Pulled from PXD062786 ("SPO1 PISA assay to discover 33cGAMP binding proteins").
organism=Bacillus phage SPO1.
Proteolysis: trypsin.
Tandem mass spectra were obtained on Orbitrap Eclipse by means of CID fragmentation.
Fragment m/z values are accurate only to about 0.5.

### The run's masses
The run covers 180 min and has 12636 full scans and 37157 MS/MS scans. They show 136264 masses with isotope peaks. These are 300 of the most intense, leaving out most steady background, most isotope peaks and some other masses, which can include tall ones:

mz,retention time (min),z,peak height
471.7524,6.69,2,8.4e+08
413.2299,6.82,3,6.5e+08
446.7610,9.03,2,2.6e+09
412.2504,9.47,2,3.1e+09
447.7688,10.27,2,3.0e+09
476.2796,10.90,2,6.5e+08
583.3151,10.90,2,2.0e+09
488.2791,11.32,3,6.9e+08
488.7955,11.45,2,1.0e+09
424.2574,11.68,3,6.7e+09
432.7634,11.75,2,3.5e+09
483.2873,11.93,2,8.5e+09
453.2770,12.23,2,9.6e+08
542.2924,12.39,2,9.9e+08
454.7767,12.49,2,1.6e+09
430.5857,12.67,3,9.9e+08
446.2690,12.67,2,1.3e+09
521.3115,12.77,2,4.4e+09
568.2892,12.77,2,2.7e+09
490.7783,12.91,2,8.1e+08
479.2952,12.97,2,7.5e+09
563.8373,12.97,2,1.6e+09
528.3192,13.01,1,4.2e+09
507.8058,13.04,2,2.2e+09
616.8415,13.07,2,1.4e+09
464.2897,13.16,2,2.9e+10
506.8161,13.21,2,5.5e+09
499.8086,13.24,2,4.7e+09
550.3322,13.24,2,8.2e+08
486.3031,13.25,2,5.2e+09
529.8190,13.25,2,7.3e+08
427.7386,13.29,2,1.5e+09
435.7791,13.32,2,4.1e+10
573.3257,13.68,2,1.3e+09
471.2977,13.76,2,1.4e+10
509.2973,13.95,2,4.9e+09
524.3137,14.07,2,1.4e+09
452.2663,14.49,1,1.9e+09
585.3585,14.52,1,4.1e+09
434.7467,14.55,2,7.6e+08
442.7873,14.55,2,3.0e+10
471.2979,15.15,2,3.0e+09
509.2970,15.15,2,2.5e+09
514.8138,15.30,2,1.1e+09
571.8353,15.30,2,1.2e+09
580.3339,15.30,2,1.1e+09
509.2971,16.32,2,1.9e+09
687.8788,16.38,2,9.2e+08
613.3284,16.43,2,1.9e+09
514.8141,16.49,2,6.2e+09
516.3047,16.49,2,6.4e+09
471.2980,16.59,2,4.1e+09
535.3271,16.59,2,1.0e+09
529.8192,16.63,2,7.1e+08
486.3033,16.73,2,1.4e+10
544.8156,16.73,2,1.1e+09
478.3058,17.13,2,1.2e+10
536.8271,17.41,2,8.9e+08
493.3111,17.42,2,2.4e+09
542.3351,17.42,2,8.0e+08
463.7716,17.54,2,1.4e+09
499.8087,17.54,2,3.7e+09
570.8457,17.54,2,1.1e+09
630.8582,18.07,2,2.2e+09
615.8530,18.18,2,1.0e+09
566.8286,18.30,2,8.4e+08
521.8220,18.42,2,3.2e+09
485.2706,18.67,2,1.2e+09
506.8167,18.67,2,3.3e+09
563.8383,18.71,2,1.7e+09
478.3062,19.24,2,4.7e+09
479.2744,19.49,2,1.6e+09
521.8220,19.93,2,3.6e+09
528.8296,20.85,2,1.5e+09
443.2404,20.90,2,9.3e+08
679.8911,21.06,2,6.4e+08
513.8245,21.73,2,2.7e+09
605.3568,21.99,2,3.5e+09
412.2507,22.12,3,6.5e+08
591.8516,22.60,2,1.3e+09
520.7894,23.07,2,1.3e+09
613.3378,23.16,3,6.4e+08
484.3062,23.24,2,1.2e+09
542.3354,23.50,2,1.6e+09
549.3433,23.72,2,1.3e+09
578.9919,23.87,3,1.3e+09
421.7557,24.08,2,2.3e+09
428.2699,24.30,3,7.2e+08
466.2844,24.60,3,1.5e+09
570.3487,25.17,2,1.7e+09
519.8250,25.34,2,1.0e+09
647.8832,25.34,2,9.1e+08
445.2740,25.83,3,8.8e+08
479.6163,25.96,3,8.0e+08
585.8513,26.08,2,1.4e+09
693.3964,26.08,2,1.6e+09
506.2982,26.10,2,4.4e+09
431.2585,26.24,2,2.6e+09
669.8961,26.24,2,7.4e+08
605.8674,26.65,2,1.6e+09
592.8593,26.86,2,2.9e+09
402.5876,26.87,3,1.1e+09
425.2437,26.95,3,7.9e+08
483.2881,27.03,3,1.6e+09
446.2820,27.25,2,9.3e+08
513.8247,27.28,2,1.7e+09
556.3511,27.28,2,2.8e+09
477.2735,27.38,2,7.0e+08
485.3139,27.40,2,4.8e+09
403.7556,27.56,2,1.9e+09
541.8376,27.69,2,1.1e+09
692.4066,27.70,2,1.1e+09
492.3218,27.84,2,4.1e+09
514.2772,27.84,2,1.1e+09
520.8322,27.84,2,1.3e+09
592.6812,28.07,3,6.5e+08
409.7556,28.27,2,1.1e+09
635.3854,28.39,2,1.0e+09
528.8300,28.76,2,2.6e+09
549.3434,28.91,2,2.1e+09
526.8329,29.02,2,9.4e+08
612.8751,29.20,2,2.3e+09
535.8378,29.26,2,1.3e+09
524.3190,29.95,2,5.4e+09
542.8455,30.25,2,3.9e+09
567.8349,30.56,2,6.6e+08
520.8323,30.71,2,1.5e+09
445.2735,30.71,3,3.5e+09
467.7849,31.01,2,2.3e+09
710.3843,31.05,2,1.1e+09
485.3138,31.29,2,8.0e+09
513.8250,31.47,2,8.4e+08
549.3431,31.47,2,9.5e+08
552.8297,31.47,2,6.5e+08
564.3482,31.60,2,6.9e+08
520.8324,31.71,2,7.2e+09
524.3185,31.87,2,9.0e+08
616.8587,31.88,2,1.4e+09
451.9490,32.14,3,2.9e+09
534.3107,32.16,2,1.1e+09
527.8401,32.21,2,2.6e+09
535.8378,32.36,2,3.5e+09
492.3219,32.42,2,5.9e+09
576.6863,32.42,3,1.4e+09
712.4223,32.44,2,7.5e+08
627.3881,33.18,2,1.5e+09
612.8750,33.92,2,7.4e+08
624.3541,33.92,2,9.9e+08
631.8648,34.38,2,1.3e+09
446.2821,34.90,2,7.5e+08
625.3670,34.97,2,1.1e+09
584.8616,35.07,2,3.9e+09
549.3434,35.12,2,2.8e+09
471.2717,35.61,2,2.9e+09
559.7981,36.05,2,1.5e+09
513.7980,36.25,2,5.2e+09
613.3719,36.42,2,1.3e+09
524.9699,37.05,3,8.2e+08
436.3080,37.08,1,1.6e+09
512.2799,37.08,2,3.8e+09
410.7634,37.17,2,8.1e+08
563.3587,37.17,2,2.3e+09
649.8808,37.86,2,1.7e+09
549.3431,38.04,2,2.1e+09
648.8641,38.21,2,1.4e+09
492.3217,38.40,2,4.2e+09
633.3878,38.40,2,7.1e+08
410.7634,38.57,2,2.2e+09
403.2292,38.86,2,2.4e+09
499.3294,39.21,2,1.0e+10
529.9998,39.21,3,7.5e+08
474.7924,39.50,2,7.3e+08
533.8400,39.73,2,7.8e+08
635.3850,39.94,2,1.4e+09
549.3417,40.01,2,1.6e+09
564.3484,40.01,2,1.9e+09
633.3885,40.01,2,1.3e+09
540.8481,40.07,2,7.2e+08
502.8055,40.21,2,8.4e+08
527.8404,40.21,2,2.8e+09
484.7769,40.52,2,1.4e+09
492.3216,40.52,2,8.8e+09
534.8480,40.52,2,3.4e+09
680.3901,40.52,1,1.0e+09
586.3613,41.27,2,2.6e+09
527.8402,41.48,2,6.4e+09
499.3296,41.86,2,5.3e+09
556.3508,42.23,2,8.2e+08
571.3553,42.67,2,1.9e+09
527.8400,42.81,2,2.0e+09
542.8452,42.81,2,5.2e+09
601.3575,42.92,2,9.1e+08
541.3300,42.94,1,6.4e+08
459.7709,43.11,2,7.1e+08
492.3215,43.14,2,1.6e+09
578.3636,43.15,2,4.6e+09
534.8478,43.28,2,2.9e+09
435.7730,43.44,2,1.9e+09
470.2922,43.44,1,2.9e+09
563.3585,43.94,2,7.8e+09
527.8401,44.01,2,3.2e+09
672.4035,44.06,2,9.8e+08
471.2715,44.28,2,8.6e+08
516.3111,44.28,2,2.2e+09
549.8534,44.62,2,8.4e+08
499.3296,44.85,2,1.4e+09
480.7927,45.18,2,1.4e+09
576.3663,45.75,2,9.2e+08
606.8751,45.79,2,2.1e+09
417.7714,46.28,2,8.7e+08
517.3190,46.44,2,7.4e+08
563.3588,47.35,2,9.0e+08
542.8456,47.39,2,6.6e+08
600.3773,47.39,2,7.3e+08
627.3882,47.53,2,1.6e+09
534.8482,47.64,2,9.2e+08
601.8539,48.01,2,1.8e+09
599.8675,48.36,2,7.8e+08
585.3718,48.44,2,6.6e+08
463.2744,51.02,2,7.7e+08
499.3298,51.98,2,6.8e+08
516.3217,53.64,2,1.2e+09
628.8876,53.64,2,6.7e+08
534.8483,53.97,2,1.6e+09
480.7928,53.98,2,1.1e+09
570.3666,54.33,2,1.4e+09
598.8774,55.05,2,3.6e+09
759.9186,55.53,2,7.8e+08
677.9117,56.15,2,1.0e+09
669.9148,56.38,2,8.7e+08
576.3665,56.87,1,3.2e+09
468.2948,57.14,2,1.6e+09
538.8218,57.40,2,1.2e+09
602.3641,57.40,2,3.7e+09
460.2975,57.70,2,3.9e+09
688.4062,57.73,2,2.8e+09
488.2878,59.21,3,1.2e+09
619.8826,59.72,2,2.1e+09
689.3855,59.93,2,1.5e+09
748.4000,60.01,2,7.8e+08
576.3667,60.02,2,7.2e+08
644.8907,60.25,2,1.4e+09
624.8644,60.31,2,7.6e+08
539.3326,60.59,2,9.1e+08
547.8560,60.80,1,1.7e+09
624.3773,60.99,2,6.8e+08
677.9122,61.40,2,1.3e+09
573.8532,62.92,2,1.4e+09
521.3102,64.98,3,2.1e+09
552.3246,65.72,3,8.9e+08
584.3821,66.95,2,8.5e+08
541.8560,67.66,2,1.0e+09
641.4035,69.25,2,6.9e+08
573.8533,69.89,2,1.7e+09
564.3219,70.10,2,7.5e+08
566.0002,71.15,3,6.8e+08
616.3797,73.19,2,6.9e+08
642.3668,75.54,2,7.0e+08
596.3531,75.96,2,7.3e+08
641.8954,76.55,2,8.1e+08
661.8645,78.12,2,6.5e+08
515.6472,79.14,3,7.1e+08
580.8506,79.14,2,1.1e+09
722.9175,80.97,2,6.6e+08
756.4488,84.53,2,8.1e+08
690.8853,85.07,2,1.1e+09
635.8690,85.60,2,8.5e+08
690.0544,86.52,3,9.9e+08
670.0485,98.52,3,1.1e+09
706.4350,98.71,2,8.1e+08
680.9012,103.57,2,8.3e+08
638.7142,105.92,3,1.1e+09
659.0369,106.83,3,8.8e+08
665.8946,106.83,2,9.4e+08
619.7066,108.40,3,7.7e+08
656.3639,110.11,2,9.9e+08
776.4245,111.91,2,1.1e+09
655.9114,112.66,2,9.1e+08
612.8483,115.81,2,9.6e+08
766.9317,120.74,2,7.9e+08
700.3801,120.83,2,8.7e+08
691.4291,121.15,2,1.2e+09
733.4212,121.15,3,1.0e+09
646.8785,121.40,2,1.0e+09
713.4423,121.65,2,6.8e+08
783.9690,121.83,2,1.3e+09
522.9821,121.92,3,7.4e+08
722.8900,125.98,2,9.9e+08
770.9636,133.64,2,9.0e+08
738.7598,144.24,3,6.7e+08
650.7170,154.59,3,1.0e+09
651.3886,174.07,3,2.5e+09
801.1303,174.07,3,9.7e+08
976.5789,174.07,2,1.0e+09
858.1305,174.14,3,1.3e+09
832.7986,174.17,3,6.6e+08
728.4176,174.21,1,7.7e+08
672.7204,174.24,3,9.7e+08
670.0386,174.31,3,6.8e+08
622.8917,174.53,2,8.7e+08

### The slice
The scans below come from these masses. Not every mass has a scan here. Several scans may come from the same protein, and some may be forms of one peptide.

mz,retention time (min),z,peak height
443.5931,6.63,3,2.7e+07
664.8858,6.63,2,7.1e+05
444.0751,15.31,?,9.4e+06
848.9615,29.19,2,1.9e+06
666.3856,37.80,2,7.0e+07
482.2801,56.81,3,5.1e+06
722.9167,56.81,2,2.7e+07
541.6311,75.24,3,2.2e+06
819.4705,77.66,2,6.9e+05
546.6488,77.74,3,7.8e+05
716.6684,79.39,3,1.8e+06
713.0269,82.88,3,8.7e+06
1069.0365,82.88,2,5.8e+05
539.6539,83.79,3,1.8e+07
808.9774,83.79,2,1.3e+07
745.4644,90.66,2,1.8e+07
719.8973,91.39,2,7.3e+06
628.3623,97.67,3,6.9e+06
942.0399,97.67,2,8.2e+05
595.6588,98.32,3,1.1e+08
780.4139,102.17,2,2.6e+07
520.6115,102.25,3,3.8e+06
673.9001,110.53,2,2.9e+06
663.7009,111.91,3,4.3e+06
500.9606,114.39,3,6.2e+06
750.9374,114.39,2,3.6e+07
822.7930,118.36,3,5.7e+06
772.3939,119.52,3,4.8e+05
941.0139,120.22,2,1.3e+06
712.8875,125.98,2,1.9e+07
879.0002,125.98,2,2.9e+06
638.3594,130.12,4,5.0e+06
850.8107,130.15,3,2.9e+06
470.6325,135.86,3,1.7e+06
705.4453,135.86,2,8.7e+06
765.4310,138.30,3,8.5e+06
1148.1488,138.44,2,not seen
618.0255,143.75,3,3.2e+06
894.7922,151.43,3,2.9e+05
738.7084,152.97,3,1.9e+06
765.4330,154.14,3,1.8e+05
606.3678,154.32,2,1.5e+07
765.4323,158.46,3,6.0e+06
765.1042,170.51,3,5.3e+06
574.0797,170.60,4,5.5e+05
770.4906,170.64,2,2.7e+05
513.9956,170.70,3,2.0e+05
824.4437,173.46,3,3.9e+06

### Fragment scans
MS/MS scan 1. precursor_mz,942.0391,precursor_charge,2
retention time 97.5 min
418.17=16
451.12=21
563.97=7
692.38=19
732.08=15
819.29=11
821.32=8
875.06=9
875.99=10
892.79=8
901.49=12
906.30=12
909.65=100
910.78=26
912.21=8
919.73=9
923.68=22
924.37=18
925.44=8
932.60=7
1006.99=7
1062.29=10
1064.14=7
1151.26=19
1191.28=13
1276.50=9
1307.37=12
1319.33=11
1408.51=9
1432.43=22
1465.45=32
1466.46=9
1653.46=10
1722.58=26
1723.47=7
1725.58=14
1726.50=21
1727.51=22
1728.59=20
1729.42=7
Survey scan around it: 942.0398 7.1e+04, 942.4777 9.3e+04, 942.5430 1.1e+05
Best match: [TMTpro]-IGTGVSGGEEGALK[TMTpro]
Probability correct: 0.99
Other possibilities: none
Annotation:
- 418.17: b1+
- 451.12: y1+
- 563.97: y2+
- 732.08: b5+
- 819.29: b6+
- 821.32: y5+
- 932.60: precursor-H2O++
- 1062.29: b9+
- 1064.14: y8+
- 1151.26: y9+
- 1191.28: b10+
- 1307.37: y11+
- 1319.33: b12+
- 1408.51: y12+
- 1432.43: b13+
- 1465.45: y13+
- 1466.46: y13+ isotope

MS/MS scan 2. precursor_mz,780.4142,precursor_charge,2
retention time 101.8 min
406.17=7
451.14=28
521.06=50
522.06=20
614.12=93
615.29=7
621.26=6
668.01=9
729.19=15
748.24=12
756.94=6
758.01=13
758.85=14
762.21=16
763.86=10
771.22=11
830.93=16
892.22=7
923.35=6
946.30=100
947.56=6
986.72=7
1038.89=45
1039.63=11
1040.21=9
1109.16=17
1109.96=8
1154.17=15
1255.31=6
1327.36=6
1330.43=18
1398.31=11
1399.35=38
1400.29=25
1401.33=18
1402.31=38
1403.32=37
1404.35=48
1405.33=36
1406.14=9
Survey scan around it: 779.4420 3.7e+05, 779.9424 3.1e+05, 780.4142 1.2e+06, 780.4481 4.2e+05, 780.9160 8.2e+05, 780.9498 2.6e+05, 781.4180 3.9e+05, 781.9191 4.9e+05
Best match: [TMTpro]-TDFYDYK[TMTpro]
Probability correct: 0.99
Other possibilities: none
Annotation:
- 406.17: b1+
- 451.14: y1+
- 521.06: b2+
- 522.06: b2+ isotope
- 614.12: y2+
- 615.29: y2+ isotope
- 668.01: b3+
- 729.19: y3+
- 771.22: precursor-H2O++
- 892.22: y4+
- 946.30: b5+
- 1039.63: y5+
- 1109.16: b6+
- 1154.17: y6+

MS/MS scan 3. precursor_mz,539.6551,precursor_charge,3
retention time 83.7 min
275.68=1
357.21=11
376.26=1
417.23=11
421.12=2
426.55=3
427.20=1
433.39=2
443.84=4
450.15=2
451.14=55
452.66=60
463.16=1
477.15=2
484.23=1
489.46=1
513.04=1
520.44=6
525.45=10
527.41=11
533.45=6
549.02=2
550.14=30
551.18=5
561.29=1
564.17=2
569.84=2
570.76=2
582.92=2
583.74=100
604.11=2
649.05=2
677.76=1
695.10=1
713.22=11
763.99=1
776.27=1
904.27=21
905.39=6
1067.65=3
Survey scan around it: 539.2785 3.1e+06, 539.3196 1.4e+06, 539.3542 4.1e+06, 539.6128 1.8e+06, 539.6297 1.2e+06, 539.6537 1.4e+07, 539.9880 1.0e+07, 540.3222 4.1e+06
Best match: [TMTpro]-TLEQGAYVK[TMTpro]
Probability correct: 0.98
Other possibilities: none
Annotation:
- 357.21: y3++
- 417.23: b5++
- 421.12: y5++
- 451.14: y1+
- 452.66: b6++
- 525.45: b7-H2O++ or b7-NH3++
- 533.45: precursor-H2O+++
- 550.14: y2+
- 551.18: y2+ isotope
- 583.74: b8++
- 713.22: y3+
- 776.27: b4+
- 904.27: b6+
- 905.39: b6+ isotope

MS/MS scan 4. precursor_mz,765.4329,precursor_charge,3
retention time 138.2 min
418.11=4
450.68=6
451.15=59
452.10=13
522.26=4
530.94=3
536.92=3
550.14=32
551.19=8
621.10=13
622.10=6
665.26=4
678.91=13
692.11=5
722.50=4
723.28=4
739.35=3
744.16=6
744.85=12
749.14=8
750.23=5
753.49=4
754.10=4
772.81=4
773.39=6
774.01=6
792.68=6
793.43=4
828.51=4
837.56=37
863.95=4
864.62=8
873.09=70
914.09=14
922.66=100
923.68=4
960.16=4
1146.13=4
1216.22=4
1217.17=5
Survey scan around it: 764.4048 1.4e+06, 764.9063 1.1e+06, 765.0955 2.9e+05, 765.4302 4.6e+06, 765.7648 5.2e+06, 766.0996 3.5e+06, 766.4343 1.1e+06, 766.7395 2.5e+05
Best match: [TMTpro]-LANEILDAANN[Deamidated]TGAAVK[TMTpro]
Probability correct: 0.40
Other possibilities: [TMTpro]-LAN[Deamidated]EILDAANNTGAAVK[TMTpro] [0.25]; [TMTpro]-LANEILDAAN[Deamidated]NTGAAVK[TMTpro] [0.15]
The peaks do not settle the modification site.
Annotation (best match):
- 418.11: b1+
- 451.15: y1+
- 452.10: y1+ isotope
- 550.14: y2+
- 551.19: y2+ isotope
- 621.10: y3+
- 622.10: y3+ isotope
- 665.26: b10++
- 692.11: y4+
- 749.14: y5+
- 792.68: b13-H2O++
- 837.56: b14++
- 873.09: b15++
- 922.66: b16++

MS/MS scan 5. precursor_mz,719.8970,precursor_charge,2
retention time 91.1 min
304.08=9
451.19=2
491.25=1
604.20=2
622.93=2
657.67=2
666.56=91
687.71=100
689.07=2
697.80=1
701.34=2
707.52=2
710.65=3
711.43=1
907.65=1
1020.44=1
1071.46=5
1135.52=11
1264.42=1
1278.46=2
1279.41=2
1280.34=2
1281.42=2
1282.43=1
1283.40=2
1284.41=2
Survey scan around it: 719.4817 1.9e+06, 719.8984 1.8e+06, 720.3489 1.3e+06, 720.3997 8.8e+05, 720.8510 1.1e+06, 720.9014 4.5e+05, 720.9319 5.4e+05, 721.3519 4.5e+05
Best match: [TMTpro]-SVLIM[Oxidation]GVDER
Probability correct: 0.75
Other possibilities: none
Annotation:
- 304.08: y2+
- 604.20: b3+
- 710.65: precursor-H2O++
- 1020.44: b7+
- 1135.52: b8+

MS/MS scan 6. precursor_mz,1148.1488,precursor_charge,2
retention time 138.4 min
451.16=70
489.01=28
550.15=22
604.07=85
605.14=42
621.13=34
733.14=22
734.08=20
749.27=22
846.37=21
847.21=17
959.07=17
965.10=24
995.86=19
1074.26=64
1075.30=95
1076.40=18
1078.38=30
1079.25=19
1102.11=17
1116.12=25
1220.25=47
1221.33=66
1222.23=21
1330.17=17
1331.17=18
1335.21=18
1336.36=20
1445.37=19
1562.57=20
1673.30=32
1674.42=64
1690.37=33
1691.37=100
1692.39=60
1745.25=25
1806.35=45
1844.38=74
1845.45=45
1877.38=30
Best match: [TMTpro]-LAN[Deamidated]EILDAANNTGAAVK[TMTpro] at M+1
Probability correct: 0.90
Other possibilities: none
Annotation:
- 451.16: y1+
- 489.01: b2+
- 550.15: y2+
- 604.07: b3+
- 605.14: b3+ isotope
- 621.13: y3+
- 733.14: b4+
- 749.27: y5+
- 846.37: b5+
- 1074.26: b7+
- 1078.38: y8+
- 1079.25: y8+ isotope
- 1220.25: y10+

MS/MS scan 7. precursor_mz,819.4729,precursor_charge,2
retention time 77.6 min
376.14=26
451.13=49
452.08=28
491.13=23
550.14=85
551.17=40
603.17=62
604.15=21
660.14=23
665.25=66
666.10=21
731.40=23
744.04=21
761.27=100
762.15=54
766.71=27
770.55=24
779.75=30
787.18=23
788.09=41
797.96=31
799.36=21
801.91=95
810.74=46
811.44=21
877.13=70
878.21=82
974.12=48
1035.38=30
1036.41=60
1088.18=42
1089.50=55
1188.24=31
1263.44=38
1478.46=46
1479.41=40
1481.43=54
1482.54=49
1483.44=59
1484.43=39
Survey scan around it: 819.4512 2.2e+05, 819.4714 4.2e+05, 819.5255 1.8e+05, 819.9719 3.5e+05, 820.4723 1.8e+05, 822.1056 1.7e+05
Best match: [TMTpro]-ANIGTPDDVK[TMTpro]
Probability correct: 0.99
Other possibilities: none
Annotation:
- 376.14: b1+
- 451.13: y1+
- 550.14: y2+
- 551.17: y2+ isotope
- 603.17: b3+
- 604.15: b3+ isotope
- 660.14: b4+
- 665.25: y3+
- 666.10: y3+ isotope
- 761.27: b5+
- 762.15: b5+ isotope
- 810.74: precursor-H2O++
- 877.13: y5+
- 1035.38: y7+

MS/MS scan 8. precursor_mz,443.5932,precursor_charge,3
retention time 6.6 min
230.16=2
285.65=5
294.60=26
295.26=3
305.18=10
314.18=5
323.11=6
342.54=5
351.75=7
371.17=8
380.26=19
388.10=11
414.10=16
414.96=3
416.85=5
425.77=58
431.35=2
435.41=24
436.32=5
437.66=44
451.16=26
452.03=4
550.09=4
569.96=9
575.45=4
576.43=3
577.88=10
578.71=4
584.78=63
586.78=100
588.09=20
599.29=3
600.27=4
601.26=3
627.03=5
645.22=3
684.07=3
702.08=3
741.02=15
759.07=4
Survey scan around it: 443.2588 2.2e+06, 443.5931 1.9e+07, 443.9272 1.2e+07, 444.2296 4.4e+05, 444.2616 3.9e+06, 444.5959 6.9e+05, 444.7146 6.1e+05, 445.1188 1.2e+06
Best match: [TMTpro]-HQGGGHK[TMTpro]
Probability correct: 0.95
Other possibilities: none
Annotation:
- 294.60: y2++
- 380.26: y5++
- 414.10: a1+
- 437.66: precursor-H2O+++
- 451.16: y1+
- 452.03: y1+ isotope
- 569.96: b2+
- 588.09: y2+
- 645.22: y3+
- 684.07: b4+
- 702.08: y4+
- 741.02: b5+
- 759.07: y5+

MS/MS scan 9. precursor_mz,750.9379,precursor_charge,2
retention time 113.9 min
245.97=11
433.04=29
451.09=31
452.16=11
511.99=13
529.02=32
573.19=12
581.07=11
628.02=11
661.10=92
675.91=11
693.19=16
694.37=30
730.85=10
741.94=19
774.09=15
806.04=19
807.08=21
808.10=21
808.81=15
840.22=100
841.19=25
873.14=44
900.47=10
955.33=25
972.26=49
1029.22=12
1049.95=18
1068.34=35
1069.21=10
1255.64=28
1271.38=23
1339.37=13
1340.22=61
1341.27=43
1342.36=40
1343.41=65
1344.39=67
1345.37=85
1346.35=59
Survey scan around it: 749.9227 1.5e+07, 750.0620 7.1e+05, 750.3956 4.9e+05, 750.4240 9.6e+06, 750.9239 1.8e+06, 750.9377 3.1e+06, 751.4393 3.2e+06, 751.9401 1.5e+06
Best match: [TMTpro]-QIDLVVGPEAR
Probability correct: 0.99
Other possibilities: none
Annotation:
- 245.97: y2+
- 433.04: b1+
- 511.99: y5-NH3+
- 529.02: y5+
- 628.02: y6+
- 661.10: b3+
- 741.94: precursor-H2O++
- 774.09: b4+
- 840.22: y8+
- 841.19: y8+ isotope
- 955.33: y9+ or b6-NH3+
- 972.26: b6+
- 1068.34: y10+
- 1069.21: y10+ isotope

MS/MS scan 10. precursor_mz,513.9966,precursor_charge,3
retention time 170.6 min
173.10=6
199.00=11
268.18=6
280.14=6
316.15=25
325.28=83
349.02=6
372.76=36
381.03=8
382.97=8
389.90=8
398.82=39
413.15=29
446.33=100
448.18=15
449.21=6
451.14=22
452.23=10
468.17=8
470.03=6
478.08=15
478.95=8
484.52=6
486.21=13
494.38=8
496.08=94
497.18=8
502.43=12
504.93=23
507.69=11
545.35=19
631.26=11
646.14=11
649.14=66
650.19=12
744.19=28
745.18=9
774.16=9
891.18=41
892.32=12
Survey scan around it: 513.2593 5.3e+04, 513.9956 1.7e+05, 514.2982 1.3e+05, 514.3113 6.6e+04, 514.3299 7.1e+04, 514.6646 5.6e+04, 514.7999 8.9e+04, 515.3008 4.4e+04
Best match: [TMTpro]-ILNVFPTK[TMTpro]
Probability correct: 0.99
Other possibilities: none
Annotation:
- 325.28: y3++
- 372.76: b4++
- 398.82: y4++
- 446.33: b5++
- 448.18: y5++
- 451.14: y1+
- 496.08: y6-H2O++
- 504.93: y6++
- 545.35: b7++
- 631.26: y3-H2O+
- 649.14: y3+
- 650.19: y3+ isotope
- 744.19: b4+
- 745.18: b4+ isotope
- 891.18: b5+
- 892.32: b5+ isotope

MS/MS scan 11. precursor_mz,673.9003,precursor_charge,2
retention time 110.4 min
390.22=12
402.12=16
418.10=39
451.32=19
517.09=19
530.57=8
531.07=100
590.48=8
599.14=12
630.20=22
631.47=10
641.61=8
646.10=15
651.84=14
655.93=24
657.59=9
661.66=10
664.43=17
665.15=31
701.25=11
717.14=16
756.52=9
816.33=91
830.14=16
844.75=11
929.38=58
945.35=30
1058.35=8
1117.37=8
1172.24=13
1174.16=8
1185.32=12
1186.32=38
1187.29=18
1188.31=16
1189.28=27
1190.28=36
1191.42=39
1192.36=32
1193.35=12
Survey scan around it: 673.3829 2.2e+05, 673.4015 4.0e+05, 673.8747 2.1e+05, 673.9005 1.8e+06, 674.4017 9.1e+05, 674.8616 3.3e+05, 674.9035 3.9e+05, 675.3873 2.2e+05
Best match: [TMTpro]-IVLADEINR
Probability correct: 0.99
Other possibilities: none
Annotation:
- 390.22: a1+
- 402.12: y3+
- 418.10: b1+
- 517.09: b2+
- 531.07: y4+
- 630.20: b3+
- 646.10: y5+
- 665.15: precursor-H2O++
- 701.25: b4+
- 717.14: y6+
- 816.33: b5+
- 830.14: y7+
- 929.38: y8+
- 945.35: b6+
- 1058.35: b7+

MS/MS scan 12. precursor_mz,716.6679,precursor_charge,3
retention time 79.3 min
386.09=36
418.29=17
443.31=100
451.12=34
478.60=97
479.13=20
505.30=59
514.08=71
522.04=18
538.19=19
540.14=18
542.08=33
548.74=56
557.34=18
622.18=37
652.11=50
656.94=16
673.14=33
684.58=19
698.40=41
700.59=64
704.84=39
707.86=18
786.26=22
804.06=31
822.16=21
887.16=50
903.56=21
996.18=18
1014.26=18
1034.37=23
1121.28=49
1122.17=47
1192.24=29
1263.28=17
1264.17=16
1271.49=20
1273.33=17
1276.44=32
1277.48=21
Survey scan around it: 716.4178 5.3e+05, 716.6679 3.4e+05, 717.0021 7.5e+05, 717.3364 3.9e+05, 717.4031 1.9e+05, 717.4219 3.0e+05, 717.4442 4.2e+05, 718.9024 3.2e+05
Best match: [TMTpro]-AEEHNAASFTEDGFYR
Probability correct: 0.99
Other possibilities: none
Annotation:
- 386.09: b4++
- 443.31: b5++
- 478.60: b6++
- 514.08: b7++
- 542.08: y4+
- 548.74: y14+++ or b8-H2O++
- 622.18: b9-H2O++
- 656.94: y5+
- 786.26: y6+
- 804.06: b12++
- 822.16: y14++
- 887.16: y7+
- 1034.37: y8+
- 1121.28: y9+
- 1192.24: y10+
- 1263.28: y11+
- 1264.17: y11+ isotope

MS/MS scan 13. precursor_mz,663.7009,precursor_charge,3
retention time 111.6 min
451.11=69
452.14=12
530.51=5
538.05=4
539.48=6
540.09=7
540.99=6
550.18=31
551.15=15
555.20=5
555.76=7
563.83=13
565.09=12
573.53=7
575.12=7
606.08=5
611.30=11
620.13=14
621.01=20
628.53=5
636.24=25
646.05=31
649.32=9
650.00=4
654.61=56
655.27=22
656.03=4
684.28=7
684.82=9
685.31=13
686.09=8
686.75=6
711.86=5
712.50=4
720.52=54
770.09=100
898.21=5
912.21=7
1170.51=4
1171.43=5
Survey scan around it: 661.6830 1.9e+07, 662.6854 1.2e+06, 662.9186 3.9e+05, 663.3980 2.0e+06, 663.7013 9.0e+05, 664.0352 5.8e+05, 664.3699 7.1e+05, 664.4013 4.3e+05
Best match: LANEILDAANNTGAAVK[TMTpro]
Probability correct: 0.99
Other possibilities: none
Annotation:
- 451.11: y1+
- 452.14: y1+ isotope
- 550.18: y2+
- 575.12: y9++
- 611.30: y10++
- 621.01: b12++ or y3+
- 636.24: b6-H2O+
- 649.32: b13++
- 685.31: b14++
- 720.52: b15++
- 770.09: b16++

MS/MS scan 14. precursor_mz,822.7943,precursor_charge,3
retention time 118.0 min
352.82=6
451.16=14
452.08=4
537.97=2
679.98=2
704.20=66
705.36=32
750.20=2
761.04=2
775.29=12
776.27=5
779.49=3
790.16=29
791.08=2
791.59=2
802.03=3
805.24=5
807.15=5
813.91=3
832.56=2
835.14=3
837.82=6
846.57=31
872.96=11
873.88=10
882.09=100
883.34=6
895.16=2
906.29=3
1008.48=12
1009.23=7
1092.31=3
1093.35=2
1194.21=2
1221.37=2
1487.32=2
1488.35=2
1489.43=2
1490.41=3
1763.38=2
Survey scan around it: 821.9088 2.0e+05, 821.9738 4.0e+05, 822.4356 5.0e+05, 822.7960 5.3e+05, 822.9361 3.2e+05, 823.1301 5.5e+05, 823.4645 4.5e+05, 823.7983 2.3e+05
Best match: [TMTpro]-TTGGTIASVEGENGLAPGVK[TMTpro]
Probability correct: 0.90
Other possibilities: none
Annotation:
- 352.82: y4++
- 451.16: y1+
- 452.08: y1+ isotope
- 704.20: y4+ or b12++
- 761.04: b13++
- 775.29: y5+
- 776.27: y5+ isotope
- 790.16: b14++
- 835.14: b6+
- 846.57: b15++
- 872.96: y15++ or b16-H2O++
- 882.09: b16++
- 906.29: b7+
- 1008.48: b19++
- 1092.31: b9+
- 1093.35: b9+ isotope
- 1221.37: b10+

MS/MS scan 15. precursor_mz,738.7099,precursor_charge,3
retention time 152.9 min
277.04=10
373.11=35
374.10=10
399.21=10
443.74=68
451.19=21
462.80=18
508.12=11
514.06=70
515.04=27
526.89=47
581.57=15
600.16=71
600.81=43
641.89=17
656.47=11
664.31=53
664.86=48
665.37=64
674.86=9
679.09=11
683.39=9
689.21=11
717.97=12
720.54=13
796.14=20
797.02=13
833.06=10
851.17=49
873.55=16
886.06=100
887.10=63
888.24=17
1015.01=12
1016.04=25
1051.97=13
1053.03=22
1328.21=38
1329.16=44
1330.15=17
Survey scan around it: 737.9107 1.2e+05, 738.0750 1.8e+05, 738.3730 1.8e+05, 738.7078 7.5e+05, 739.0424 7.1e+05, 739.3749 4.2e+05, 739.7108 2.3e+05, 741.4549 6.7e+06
Best match: [TMTpro]-TQDFQQFEPFQPIER
Probability correct: 0.90
Other possibilities: none
Annotation:
- 443.74: y7++
- 508.12: y8++
- 514.06: y4+
- 515.04: y4+ isotope
- 581.57: y9++
- 600.16: b7++
- 641.89: y5+
- 664.86: b8++
- 796.14: b4+
- 797.02: b4+ isotope
- 851.17: b11++
- 886.06: y7+
- 887.10: y7+ isotope
- 1328.21: b8+

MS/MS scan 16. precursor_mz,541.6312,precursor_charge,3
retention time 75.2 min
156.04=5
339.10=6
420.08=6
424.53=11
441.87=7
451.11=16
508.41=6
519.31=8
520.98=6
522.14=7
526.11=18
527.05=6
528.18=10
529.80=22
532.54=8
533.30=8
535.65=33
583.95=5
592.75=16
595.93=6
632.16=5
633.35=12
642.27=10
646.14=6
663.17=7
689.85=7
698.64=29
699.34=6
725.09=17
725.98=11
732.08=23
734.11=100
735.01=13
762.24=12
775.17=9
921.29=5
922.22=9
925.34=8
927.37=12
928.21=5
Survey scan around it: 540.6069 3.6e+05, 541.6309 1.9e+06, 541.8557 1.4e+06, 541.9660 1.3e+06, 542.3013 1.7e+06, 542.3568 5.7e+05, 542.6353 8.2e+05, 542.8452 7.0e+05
Best match: [TMTpro]-VELENGHTVLAH
Probability correct: 0.99
Other possibilities: none
Annotation:
- 156.04: y1+
- 339.10: y6++
- 424.53: y8++
- 522.14: y5-H2O+
- 535.65: precursor-H2O+++
- 592.75: b8++
- 633.35: b9-H2O++
- 642.27: b9++
- 646.14: b3+
- 689.85: b10-H2O++
- 698.64: b10++
- 734.11: y7+ or b11++
- 775.17: b4+

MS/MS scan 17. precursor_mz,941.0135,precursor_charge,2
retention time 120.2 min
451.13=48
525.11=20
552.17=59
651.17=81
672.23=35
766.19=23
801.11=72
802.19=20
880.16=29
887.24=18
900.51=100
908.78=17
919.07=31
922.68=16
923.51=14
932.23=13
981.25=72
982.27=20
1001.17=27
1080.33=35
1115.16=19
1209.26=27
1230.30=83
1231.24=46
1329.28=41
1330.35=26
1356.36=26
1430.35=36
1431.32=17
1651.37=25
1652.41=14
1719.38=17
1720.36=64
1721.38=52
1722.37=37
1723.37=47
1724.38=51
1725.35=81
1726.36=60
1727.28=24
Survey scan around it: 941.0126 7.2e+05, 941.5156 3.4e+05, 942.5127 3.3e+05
Best match: [TMTpro]-GYFEVTNDVTK[TMTpro]
Probability correct: 0.99
Other possibilities: none
Annotation:
- 451.13: y1+
- 525.11: b2+
- 552.17: y2+
- 651.17: y3+
- 672.23: b3+
- 766.19: y4+
- 801.11: b4+
- 802.19: b4+ isotope
- 880.16: y5+
- 981.25: y6+
- 982.27: y6+ isotope
- 1001.17: b6+
- 1080.33: y7+
- 1115.16: b7+
- 1209.26: y8+
- 1230.30: b8+
- 1231.24: b8+ isotope
- 1329.28: b9+
- 1330.35: b9+ isotope
- 1356.36: y9+
- 1430.35: b10+
- 1431.32: b10+ isotope

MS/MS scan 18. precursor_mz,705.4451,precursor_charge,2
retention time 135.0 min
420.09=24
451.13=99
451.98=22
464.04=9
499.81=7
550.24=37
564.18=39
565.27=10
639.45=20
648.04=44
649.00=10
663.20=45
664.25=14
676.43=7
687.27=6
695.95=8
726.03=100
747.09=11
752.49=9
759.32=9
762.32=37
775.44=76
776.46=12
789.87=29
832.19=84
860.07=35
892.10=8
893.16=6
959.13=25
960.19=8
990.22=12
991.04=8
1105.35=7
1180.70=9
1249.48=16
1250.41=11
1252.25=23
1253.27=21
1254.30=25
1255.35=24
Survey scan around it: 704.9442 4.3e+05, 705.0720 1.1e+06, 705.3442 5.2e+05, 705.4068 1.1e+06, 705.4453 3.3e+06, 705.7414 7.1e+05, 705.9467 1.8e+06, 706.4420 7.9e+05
Best match: [TMTpro]-DLDVLVK[TMTpro]
Probability correct: 0.98
Other possibilities: none
Annotation:
- 420.09: b1+
- 451.13: y1+
- 451.98: y1+ isotope
- 550.24: y2+
- 648.04: b3+
- 649.00: b3+ isotope
- 663.20: y3+
- 664.25: y3+ isotope
- 747.09: b4+
- 762.32: y4+
- 860.07: b5+
- 959.13: b6+
- 960.19: b6+ isotope
- 990.22: y6+
- 991.04: y6+ isotope

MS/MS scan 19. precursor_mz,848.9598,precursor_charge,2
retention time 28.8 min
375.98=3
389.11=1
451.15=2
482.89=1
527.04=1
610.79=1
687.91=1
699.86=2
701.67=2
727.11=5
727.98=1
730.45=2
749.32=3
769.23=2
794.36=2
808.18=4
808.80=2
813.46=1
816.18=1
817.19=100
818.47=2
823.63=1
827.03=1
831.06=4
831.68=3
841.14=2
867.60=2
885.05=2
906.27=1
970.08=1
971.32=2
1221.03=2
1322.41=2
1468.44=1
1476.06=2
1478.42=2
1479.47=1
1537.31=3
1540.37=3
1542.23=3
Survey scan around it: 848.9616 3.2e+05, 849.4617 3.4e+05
Best match: [TMTpro]-ATHINEEM[Oxidation]K[TMTpro]
Probability correct: 0.90
Other possibilities: none
Annotation:
- 375.98: b1+

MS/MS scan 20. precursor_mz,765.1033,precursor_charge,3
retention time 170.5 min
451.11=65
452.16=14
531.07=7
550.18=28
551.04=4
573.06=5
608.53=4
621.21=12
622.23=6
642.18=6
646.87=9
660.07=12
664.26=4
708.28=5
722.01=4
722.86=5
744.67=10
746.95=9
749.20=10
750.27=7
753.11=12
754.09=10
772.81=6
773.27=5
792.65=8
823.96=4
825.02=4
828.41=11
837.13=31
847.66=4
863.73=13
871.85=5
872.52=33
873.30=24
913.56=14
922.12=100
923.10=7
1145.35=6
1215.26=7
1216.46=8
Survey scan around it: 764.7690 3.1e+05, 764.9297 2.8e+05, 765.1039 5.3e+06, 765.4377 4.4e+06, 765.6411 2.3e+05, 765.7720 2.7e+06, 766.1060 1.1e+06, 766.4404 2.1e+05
Against scan 13, this peptide measures about 304.21 Da heavier. Recurring here: scan 13's y1+ and y2+. Shifted by that mass, divided by the ion's charge: that scan's b14++ to 837.13, b15++ to 872.52, b16++ to 922.12.
Best match: [TMTpro]-LANEILDAANNTGAAVK[TMTpro]
Probability correct: 0.90
Other possibilities: none
Annotation:
- 451.11: y1+
- 452.16: y1+ isotope
- 550.18: y2+
- 551.04: y2+ isotope
- 621.21: y3+
- 622.23: y3+ isotope
- 749.20: y5+
- 837.13: b14++
- 863.73: b15-H2O++ or b15-NH3++
- 872.52: b15++
- 922.12: b16++

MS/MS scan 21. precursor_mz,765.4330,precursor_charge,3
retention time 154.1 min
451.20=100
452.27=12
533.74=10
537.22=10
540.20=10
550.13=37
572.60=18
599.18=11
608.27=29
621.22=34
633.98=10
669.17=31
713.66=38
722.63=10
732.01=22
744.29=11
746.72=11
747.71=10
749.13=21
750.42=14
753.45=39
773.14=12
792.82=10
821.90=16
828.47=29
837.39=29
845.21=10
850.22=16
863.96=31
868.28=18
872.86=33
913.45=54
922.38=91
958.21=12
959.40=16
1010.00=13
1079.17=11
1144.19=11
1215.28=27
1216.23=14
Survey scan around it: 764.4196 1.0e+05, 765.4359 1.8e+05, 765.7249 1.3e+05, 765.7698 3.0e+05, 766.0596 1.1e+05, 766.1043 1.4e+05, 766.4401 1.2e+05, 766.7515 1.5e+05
Compared with scan 20, the neutral mass is about 0.99 Da heavier. Shared peaks include that scan's b15++, b16++, y1+, y2+, y3+ and y5+.
Best match: [TMTpro]-LANEILDAANN[Deamidated]TGAAVK[TMTpro]
Probability correct: 0.55
Other possibilities: [TMTpro]-LANEILDAAN[Deamidated]NTGAAVK[TMTpro] [0.40]
The peaks do not settle the modification site.
Annotation (best match):
- 451.20: y1+
- 452.27: y1+ isotope
- 540.20: y8++
- 550.13: y2+
- 572.60: b8++
- 599.18: b9-H2O++
- 608.27: b9++
- 621.22: y3+
- 669.17: y11++
- 713.66: b11-H2O++
- 722.63: b11++
- 732.01: b4+
- 749.13: y5+
- 792.82: b13-H2O++
- 837.39: b14++ or y14-H2O++
- 845.21: b5+
- 850.22: y6+
- 863.96: b15-H2O++
- 872.86: b15++
- 913.45: b16-H2O++
- 922.38: b16++
- 958.21: b6+
- 1079.17: y8+
- 1144.19: b8+
- 1215.28: b9+
- 1216.23: b9+ isotope

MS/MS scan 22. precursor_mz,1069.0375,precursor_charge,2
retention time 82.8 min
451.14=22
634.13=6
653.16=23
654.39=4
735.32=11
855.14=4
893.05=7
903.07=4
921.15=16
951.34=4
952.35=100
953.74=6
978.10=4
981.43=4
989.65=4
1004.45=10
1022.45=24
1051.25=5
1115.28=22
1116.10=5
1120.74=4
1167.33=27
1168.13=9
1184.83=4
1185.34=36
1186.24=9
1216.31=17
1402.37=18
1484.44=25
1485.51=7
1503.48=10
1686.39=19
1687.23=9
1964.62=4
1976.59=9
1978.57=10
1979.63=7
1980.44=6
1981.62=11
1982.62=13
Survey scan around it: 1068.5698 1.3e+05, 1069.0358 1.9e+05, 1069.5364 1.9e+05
Best match: [TMTpro]-GGSQTWTYPSDSDK[TMTpro]
Probability correct: 0.99
Other possibilities: none
Annotation:
- 451.14: y1+
- 634.13: b4+
- 653.16: y3+
- 735.32: b5+
- 855.14: y5+
- 893.05: a6+
- 903.07: b6-H2O+
- 921.15: b6+
- 952.35: y6+
- 1004.45: b7-H2O+
- 1022.45: b7+
- 1115.28: y7+
- 1116.10: y7+ isotope
- 1167.33: b8-H2O+
- 1168.13: b8-H2O+ isotope
- 1185.34: b8+
- 1186.24: b8+ isotope
- 1216.31: y8+
- 1402.37: y9+
- 1484.44: b11+
- 1503.48: y10+
- 1686.39: b13+
- 1687.23: b13+ isotope

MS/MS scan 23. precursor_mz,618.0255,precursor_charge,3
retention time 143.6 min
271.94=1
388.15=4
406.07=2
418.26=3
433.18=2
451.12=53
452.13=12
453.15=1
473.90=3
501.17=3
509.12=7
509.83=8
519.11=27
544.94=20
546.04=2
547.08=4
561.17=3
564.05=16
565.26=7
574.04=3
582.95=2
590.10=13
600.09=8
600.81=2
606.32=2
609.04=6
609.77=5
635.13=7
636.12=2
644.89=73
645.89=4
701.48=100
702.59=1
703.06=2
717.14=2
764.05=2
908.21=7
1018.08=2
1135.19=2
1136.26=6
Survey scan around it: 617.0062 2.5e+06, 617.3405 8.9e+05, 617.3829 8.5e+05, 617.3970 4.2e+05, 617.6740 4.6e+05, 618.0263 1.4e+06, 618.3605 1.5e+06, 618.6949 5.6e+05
Best match: [TMTpro]-DINADLAAEALK[TMTpro]
Probability correct: 0.99
Other possibilities: none
Annotation:
- 418.26: y5++
- 451.12: y1+
- 452.13: y1+ isotope
- 509.12: b7++
- 544.94: b8++
- 547.08: y2-NH3+
- 564.05: y2+
- 600.09: b9-H2O++
- 609.04: b9++
- 635.13: y3+
- 636.12: y3+ isotope
- 644.89: b10++
- 701.48: b11++

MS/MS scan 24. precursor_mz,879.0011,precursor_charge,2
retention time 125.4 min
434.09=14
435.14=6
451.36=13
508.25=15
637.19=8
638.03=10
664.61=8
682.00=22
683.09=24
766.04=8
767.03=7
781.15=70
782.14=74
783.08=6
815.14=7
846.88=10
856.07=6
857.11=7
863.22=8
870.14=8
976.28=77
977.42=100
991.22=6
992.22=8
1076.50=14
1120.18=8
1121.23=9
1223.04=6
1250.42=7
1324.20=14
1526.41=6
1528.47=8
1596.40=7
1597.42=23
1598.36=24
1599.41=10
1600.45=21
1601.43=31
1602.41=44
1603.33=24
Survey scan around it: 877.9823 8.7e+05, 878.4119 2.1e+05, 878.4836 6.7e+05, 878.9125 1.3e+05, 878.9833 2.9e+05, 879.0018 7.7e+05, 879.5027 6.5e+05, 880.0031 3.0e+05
Best match: [TMTpro]-ETFVPLEEGK[TMTpro]
Probability correct: 0.99
Other possibilities: none
Annotation:
- 434.09: b1+
- 451.36: y1+
- 508.25: y2+
- 637.19: y3+
- 682.00: b3+
- 766.04: y4+
- 781.15: b4+
- 976.28: y6+
- 991.22: b6+
- 1120.18: b7+

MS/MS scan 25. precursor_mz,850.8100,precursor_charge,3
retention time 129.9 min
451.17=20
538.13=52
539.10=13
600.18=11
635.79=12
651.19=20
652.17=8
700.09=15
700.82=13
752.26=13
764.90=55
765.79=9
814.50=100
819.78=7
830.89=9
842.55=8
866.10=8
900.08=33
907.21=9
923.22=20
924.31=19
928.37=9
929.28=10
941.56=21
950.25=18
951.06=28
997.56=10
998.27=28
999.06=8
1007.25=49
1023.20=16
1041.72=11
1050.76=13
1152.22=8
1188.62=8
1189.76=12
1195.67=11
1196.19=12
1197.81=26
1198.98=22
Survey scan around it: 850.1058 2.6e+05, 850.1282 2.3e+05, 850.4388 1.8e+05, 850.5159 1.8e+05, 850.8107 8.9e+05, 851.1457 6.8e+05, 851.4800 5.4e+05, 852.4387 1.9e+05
Best match: [TMTpro]-K[TMTpro]GEEFAEEVGNTISK[TMTpro]
Probability correct: 0.99
Other possibilities: none
Annotation:
- 451.17: y1+
- 538.13: y2+
- 539.10: y2+ isotope
- 600.18: b5++
- 635.79: b6++
- 651.19: y3+
- 652.17: y3+ isotope
- 700.09: b7++
- 752.26: y4+
- 764.90: b8++
- 814.50: y12++ or b9++
- 842.55: b10++
- 900.08: b11++
- 907.21: y14++
- 950.25: b12++
- 1007.25: b13++
- 1050.76: b14++

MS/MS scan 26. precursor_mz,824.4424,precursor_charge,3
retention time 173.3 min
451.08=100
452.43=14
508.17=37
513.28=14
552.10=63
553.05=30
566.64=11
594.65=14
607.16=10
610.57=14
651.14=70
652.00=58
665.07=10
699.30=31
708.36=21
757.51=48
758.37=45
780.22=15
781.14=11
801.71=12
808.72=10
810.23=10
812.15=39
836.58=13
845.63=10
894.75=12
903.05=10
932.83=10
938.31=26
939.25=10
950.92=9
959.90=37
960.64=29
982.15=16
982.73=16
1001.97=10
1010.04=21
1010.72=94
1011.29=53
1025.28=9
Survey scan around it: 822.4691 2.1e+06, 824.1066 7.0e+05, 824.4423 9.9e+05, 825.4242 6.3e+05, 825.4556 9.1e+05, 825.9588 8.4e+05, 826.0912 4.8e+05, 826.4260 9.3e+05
Best match: [TMTpro]-SYLDELYGTSVSADLTK[TMTpro] at M+1
Probability correct: 0.85
Other possibilities: none
Annotation:
- 451.08: y1+
- 552.10: y2+
- 553.05: y2+ isotope
- 708.36: b10-H2O++
- 780.22: y4+
- 810.23: b12++
- 845.63: b13++
- 938.31: y6+
- 939.25: y6+ isotope
- 950.92: b15-H2O++
- 959.90: b15++
- 1010.72: b16++
- 1025.28: b6+

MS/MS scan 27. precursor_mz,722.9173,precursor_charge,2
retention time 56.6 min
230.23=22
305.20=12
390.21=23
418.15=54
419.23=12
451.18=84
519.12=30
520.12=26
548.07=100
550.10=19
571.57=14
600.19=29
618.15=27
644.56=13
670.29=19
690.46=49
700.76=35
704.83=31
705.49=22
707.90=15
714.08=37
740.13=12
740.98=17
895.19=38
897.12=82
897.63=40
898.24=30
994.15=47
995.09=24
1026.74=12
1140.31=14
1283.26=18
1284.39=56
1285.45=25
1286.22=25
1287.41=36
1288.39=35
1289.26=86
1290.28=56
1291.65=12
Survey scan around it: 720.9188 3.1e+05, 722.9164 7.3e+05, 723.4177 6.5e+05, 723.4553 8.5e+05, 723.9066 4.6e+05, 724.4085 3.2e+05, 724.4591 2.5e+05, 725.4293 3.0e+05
Best match: [TMTpro]-NEPSYVK[TMTpro]
Probability correct: 0.90
Other possibilities: none
Annotation:
- 451.18: y1+
- 548.07: b2+
- 550.10: y2+
- 714.08: precursor-H2O++
- 895.19: b5+
- 897.12: y5+
- 994.15: b6+
- 995.09: b6+ isotope

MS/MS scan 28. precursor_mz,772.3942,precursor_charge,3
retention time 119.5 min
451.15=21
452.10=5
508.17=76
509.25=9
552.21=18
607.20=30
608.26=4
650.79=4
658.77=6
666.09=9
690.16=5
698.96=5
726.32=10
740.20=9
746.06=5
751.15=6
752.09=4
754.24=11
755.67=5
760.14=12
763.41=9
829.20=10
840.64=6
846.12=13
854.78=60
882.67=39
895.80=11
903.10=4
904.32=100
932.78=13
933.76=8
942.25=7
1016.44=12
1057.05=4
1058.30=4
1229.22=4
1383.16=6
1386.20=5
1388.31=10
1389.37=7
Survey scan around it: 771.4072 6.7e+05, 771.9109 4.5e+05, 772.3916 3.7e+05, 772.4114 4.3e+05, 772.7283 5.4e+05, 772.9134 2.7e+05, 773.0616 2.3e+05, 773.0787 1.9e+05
Best match: [TMTpro]-M[Oxidation]TLYLDGDSNDYVGK[TMTpro]
Probability correct: 0.99
Other possibilities: none
Annotation:
- 451.15: y1+
- 452.10: b1+
- 508.17: y2+
- 509.25: y2+ isotope
- 607.20: y3+
- 608.26: y3+ isotope
- 658.77: b9++
- 666.09: b3+
- 829.20: b4+
- 854.78: b12++
- 895.80: b13-H2O++ or b13-NH3++
- 904.32: b13++
- 932.78: b14++ or y14++
- 942.25: b5+

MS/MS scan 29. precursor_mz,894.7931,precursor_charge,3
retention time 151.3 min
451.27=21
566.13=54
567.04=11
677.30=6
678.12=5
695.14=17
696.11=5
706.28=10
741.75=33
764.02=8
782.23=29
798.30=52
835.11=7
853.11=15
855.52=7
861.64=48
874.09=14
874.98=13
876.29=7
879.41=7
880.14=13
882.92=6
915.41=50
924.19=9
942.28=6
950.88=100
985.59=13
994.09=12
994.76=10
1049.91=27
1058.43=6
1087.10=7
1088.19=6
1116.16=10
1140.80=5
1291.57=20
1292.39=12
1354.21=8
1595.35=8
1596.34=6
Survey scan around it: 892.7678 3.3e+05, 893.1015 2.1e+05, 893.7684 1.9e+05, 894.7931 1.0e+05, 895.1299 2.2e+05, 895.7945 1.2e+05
Best match: [TMTpro]-QYTTLNDDVGAIYAASEDK[TMTpro]
Probability correct: 0.99
Other possibilities: none
Annotation:
- 451.27: y1+
- 566.13: y2+
- 567.04: y2+ isotope
- 677.30: y3-H2O+
- 695.14: y3+
- 696.11: y3+ isotope
- 706.28: b10++
- 741.75: b11++
- 782.23: y4+
- 798.30: b4+ or b12++
- 835.11: y5-H2O+
- 853.11: y5+
- 880.14: b13++
- 915.41: b14++
- 924.19: y6+
- 950.88: b15++
- 985.59: b16-H2O++
- 994.76: b16++
- 1049.91: b17-H2O++
- 1116.16: b18++ or y18-H2O++

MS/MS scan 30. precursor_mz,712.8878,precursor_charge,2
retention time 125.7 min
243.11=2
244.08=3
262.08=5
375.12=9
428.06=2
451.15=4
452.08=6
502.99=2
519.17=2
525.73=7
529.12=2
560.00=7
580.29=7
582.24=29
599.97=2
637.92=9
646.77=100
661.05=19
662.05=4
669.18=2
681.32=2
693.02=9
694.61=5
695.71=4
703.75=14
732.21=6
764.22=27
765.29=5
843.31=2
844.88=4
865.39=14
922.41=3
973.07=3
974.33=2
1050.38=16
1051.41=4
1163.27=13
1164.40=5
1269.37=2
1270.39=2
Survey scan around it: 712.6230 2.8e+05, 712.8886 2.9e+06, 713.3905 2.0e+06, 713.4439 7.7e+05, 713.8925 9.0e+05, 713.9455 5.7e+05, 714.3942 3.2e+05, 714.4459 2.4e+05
Best match: [TMTpro]-FQLATGQLEN
Probability correct: 0.99
Other possibilities: none
Annotation:
- 244.08: y2-H2O+
- 262.08: y2+
- 375.12: y3+
- 452.08: b1+
- 502.99: y4+
- 560.00: y5+
- 580.29: b2+
- 661.05: y6+
- 662.05: y6+ isotope
- 693.02: b3+
- 703.75: precursor-H2O++
- 732.21: y7+
- 764.22: b4+
- 765.29: b4+ isotope
- 865.39: b5+
- 922.41: b6+
- 1050.38: b7+
- 1051.41: b7+ isotope
- 1163.27: b8+
- 1164.40: b8+ isotope

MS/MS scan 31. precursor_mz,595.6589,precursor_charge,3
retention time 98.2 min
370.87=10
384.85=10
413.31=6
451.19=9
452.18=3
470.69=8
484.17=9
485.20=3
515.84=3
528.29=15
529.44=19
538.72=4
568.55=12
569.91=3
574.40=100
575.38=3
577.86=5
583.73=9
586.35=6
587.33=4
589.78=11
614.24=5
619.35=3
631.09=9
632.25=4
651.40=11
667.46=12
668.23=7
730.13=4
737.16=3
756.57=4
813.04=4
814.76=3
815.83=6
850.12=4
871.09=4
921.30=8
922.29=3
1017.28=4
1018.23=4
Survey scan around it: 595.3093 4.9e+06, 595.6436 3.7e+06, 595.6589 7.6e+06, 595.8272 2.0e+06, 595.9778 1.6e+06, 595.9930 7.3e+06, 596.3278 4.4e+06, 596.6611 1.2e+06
Best match: [TMTpro]-VLGGHGDDM[Oxidation]VPLVR
Probability correct: 0.99
Other possibilities: none
Annotation:
- 384.85: b5++
- 413.31: b6++
- 470.69: b7++
- 484.17: y4+
- 485.20: y4+ isotope
- 528.29: b8++
- 568.55: y10-H2O++
- 574.40: b3+
- 575.38: b3+ isotope
- 577.86: y10++
- 589.78: precursor-H2O+++
- 631.09: b4+
- 632.25: b4+ isotope
- 651.40: b10++
- 1017.28: y9+

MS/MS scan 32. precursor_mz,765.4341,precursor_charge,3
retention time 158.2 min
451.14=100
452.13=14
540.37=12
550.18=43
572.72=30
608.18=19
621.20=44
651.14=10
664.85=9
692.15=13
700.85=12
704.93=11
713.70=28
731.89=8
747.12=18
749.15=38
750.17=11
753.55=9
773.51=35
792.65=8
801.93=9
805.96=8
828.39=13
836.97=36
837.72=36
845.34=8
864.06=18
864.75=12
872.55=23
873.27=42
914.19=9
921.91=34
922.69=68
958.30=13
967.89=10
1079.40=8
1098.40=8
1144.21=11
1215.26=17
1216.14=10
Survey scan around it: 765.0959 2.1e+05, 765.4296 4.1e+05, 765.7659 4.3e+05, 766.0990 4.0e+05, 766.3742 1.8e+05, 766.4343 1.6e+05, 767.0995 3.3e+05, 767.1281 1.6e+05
Relative to scan 20, this peptide measures about 0.99 Da heavier. The peaks in common include scan 20's y1+, y2+, y3+ and y5+.
Best match: [TMTpro]-LANEILDAAN[Deamidated]NTGAAVK[TMTpro]
Probability correct: 0.60
Other possibilities: [TMTpro]-LANEILDAANN[Deamidated]TGAAVK[TMTpro] [0.30]
Annotation (best match):
- 451.14: y1+
- 452.13: y1+ isotope
- 540.37: y8++
- 550.18: y2+
- 572.72: b8++
- 608.18: b9++
- 621.20: y3+
- 692.15: y4+
- 713.70: b11-H2O++
- 749.15: y5+
- 750.17: y5+ isotope
- 773.51: b12++
- 792.65: b13-H2O++
- 801.93: b13++
- 828.39: b14-H2O++ or b5-NH3+
- 837.72: b14++
- 845.34: b5+
- 873.27: b15++
- 922.69: b16++
- 958.30: b6+
- 1079.40: y8+
- 1144.21: b8+
- 1215.26: b9+
- 1216.14: b9+ isotope

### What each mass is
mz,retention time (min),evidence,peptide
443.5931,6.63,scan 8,[TMTpro]-HQGGGHK[TMTpro]
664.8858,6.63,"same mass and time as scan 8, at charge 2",[TMTpro]-HQGGGHK[TMTpro]
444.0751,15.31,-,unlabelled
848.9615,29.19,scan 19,[TMTpro]-ATHINEEM[Oxidation]K[TMTpro]
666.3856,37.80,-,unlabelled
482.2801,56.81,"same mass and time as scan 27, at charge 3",[TMTpro]-NEPSYVK[TMTpro]
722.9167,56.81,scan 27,[TMTpro]-NEPSYVK[TMTpro]
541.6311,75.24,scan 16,[TMTpro]-VELENGHTVLAH
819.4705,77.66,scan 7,[TMTpro]-ANIGTPDDVK[TMTpro]
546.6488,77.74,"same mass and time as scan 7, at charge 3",[TMTpro]-ANIGTPDDVK[TMTpro]
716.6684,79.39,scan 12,[TMTpro]-AEEHNAASFTEDGFYR
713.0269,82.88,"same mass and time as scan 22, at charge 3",[TMTpro]-GGSQTWTYPSDSDK[TMTpro]
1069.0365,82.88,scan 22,[TMTpro]-GGSQTWTYPSDSDK[TMTpro]
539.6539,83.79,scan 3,[TMTpro]-TLEQGAYVK[TMTpro]
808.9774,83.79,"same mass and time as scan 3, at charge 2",[TMTpro]-TLEQGAYVK[TMTpro]
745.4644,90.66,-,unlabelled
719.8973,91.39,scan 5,[TMTpro]-SVLIM[Oxidation]GVDER (uncertain)
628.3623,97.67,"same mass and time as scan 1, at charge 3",[TMTpro]-IGTGVSGGEEGALK[TMTpro]
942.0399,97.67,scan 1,[TMTpro]-IGTGVSGGEEGALK[TMTpro]
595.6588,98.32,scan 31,[TMTpro]-VLGGHGDDM[Oxidation]VPLVR
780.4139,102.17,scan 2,[TMTpro]-TDFYDYK[TMTpro]
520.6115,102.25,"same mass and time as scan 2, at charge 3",[TMTpro]-TDFYDYK[TMTpro]
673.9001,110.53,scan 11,[TMTpro]-IVLADEINR
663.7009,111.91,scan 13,LANEILDAANNTGAAVK[TMTpro]
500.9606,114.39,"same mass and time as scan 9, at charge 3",[TMTpro]-QIDLVVGPEAR
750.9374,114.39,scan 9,[TMTpro]-QIDLVVGPEAR
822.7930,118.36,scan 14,[TMTpro]-TTGGTIASVEGENGLAPGVK[TMTpro]
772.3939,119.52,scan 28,[TMTpro]-M[Oxidation]TLYLDGDSNDYVGK[TMTpro]
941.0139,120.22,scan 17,[TMTpro]-GYFEVTNDVTK[TMTpro]
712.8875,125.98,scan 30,[TMTpro]-FQLATGQLEN
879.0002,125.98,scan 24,[TMTpro]-ETFVPLEEGK[TMTpro]
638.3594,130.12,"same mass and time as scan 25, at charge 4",[TMTpro]-K[TMTpro]GEEFAEEVGNTISK[TMTpro]
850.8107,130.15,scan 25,[TMTpro]-K[TMTpro]GEEFAEEVGNTISK[TMTpro]
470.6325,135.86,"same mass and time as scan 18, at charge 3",[TMTpro]-DLDVLVK[TMTpro]
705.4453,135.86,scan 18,[TMTpro]-DLDVLVK[TMTpro]
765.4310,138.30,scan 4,[TMTpro]-LANEILDAANN[Deamidated]TGAAVK[TMTpro] (only a guess)
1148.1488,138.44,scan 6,[TMTpro]-LAN[Deamidated]EILDAANNTGAAVK[TMTpro] at M+1
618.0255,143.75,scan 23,[TMTpro]-DINADLAAEALK[TMTpro]
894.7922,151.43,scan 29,[TMTpro]-QYTTLNDDVGAIYAASEDK[TMTpro]
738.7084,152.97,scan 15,[TMTpro]-TQDFQQFEPFQPIER
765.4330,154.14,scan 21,[TMTpro]-LANEILDAANN[Deamidated]TGAAVK[TMTpro] (site uncertain)
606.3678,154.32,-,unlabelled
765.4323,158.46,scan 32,[TMTpro]-LANEILDAAN[Deamidated]NTGAAVK[TMTpro] (uncertain)
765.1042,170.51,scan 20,[TMTpro]-LANEILDAANNTGAAVK[TMTpro]
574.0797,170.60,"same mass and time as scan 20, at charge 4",[TMTpro]-LANEILDAANNTGAAVK[TMTpro]
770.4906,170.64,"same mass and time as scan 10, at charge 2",[TMTpro]-ILNVFPTK[TMTpro]
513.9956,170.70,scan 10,[TMTpro]-ILNVFPTK[TMTpro]
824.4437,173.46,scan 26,[TMTpro]-SYLDELYGTSVSADLTK[TMTpro] at M+1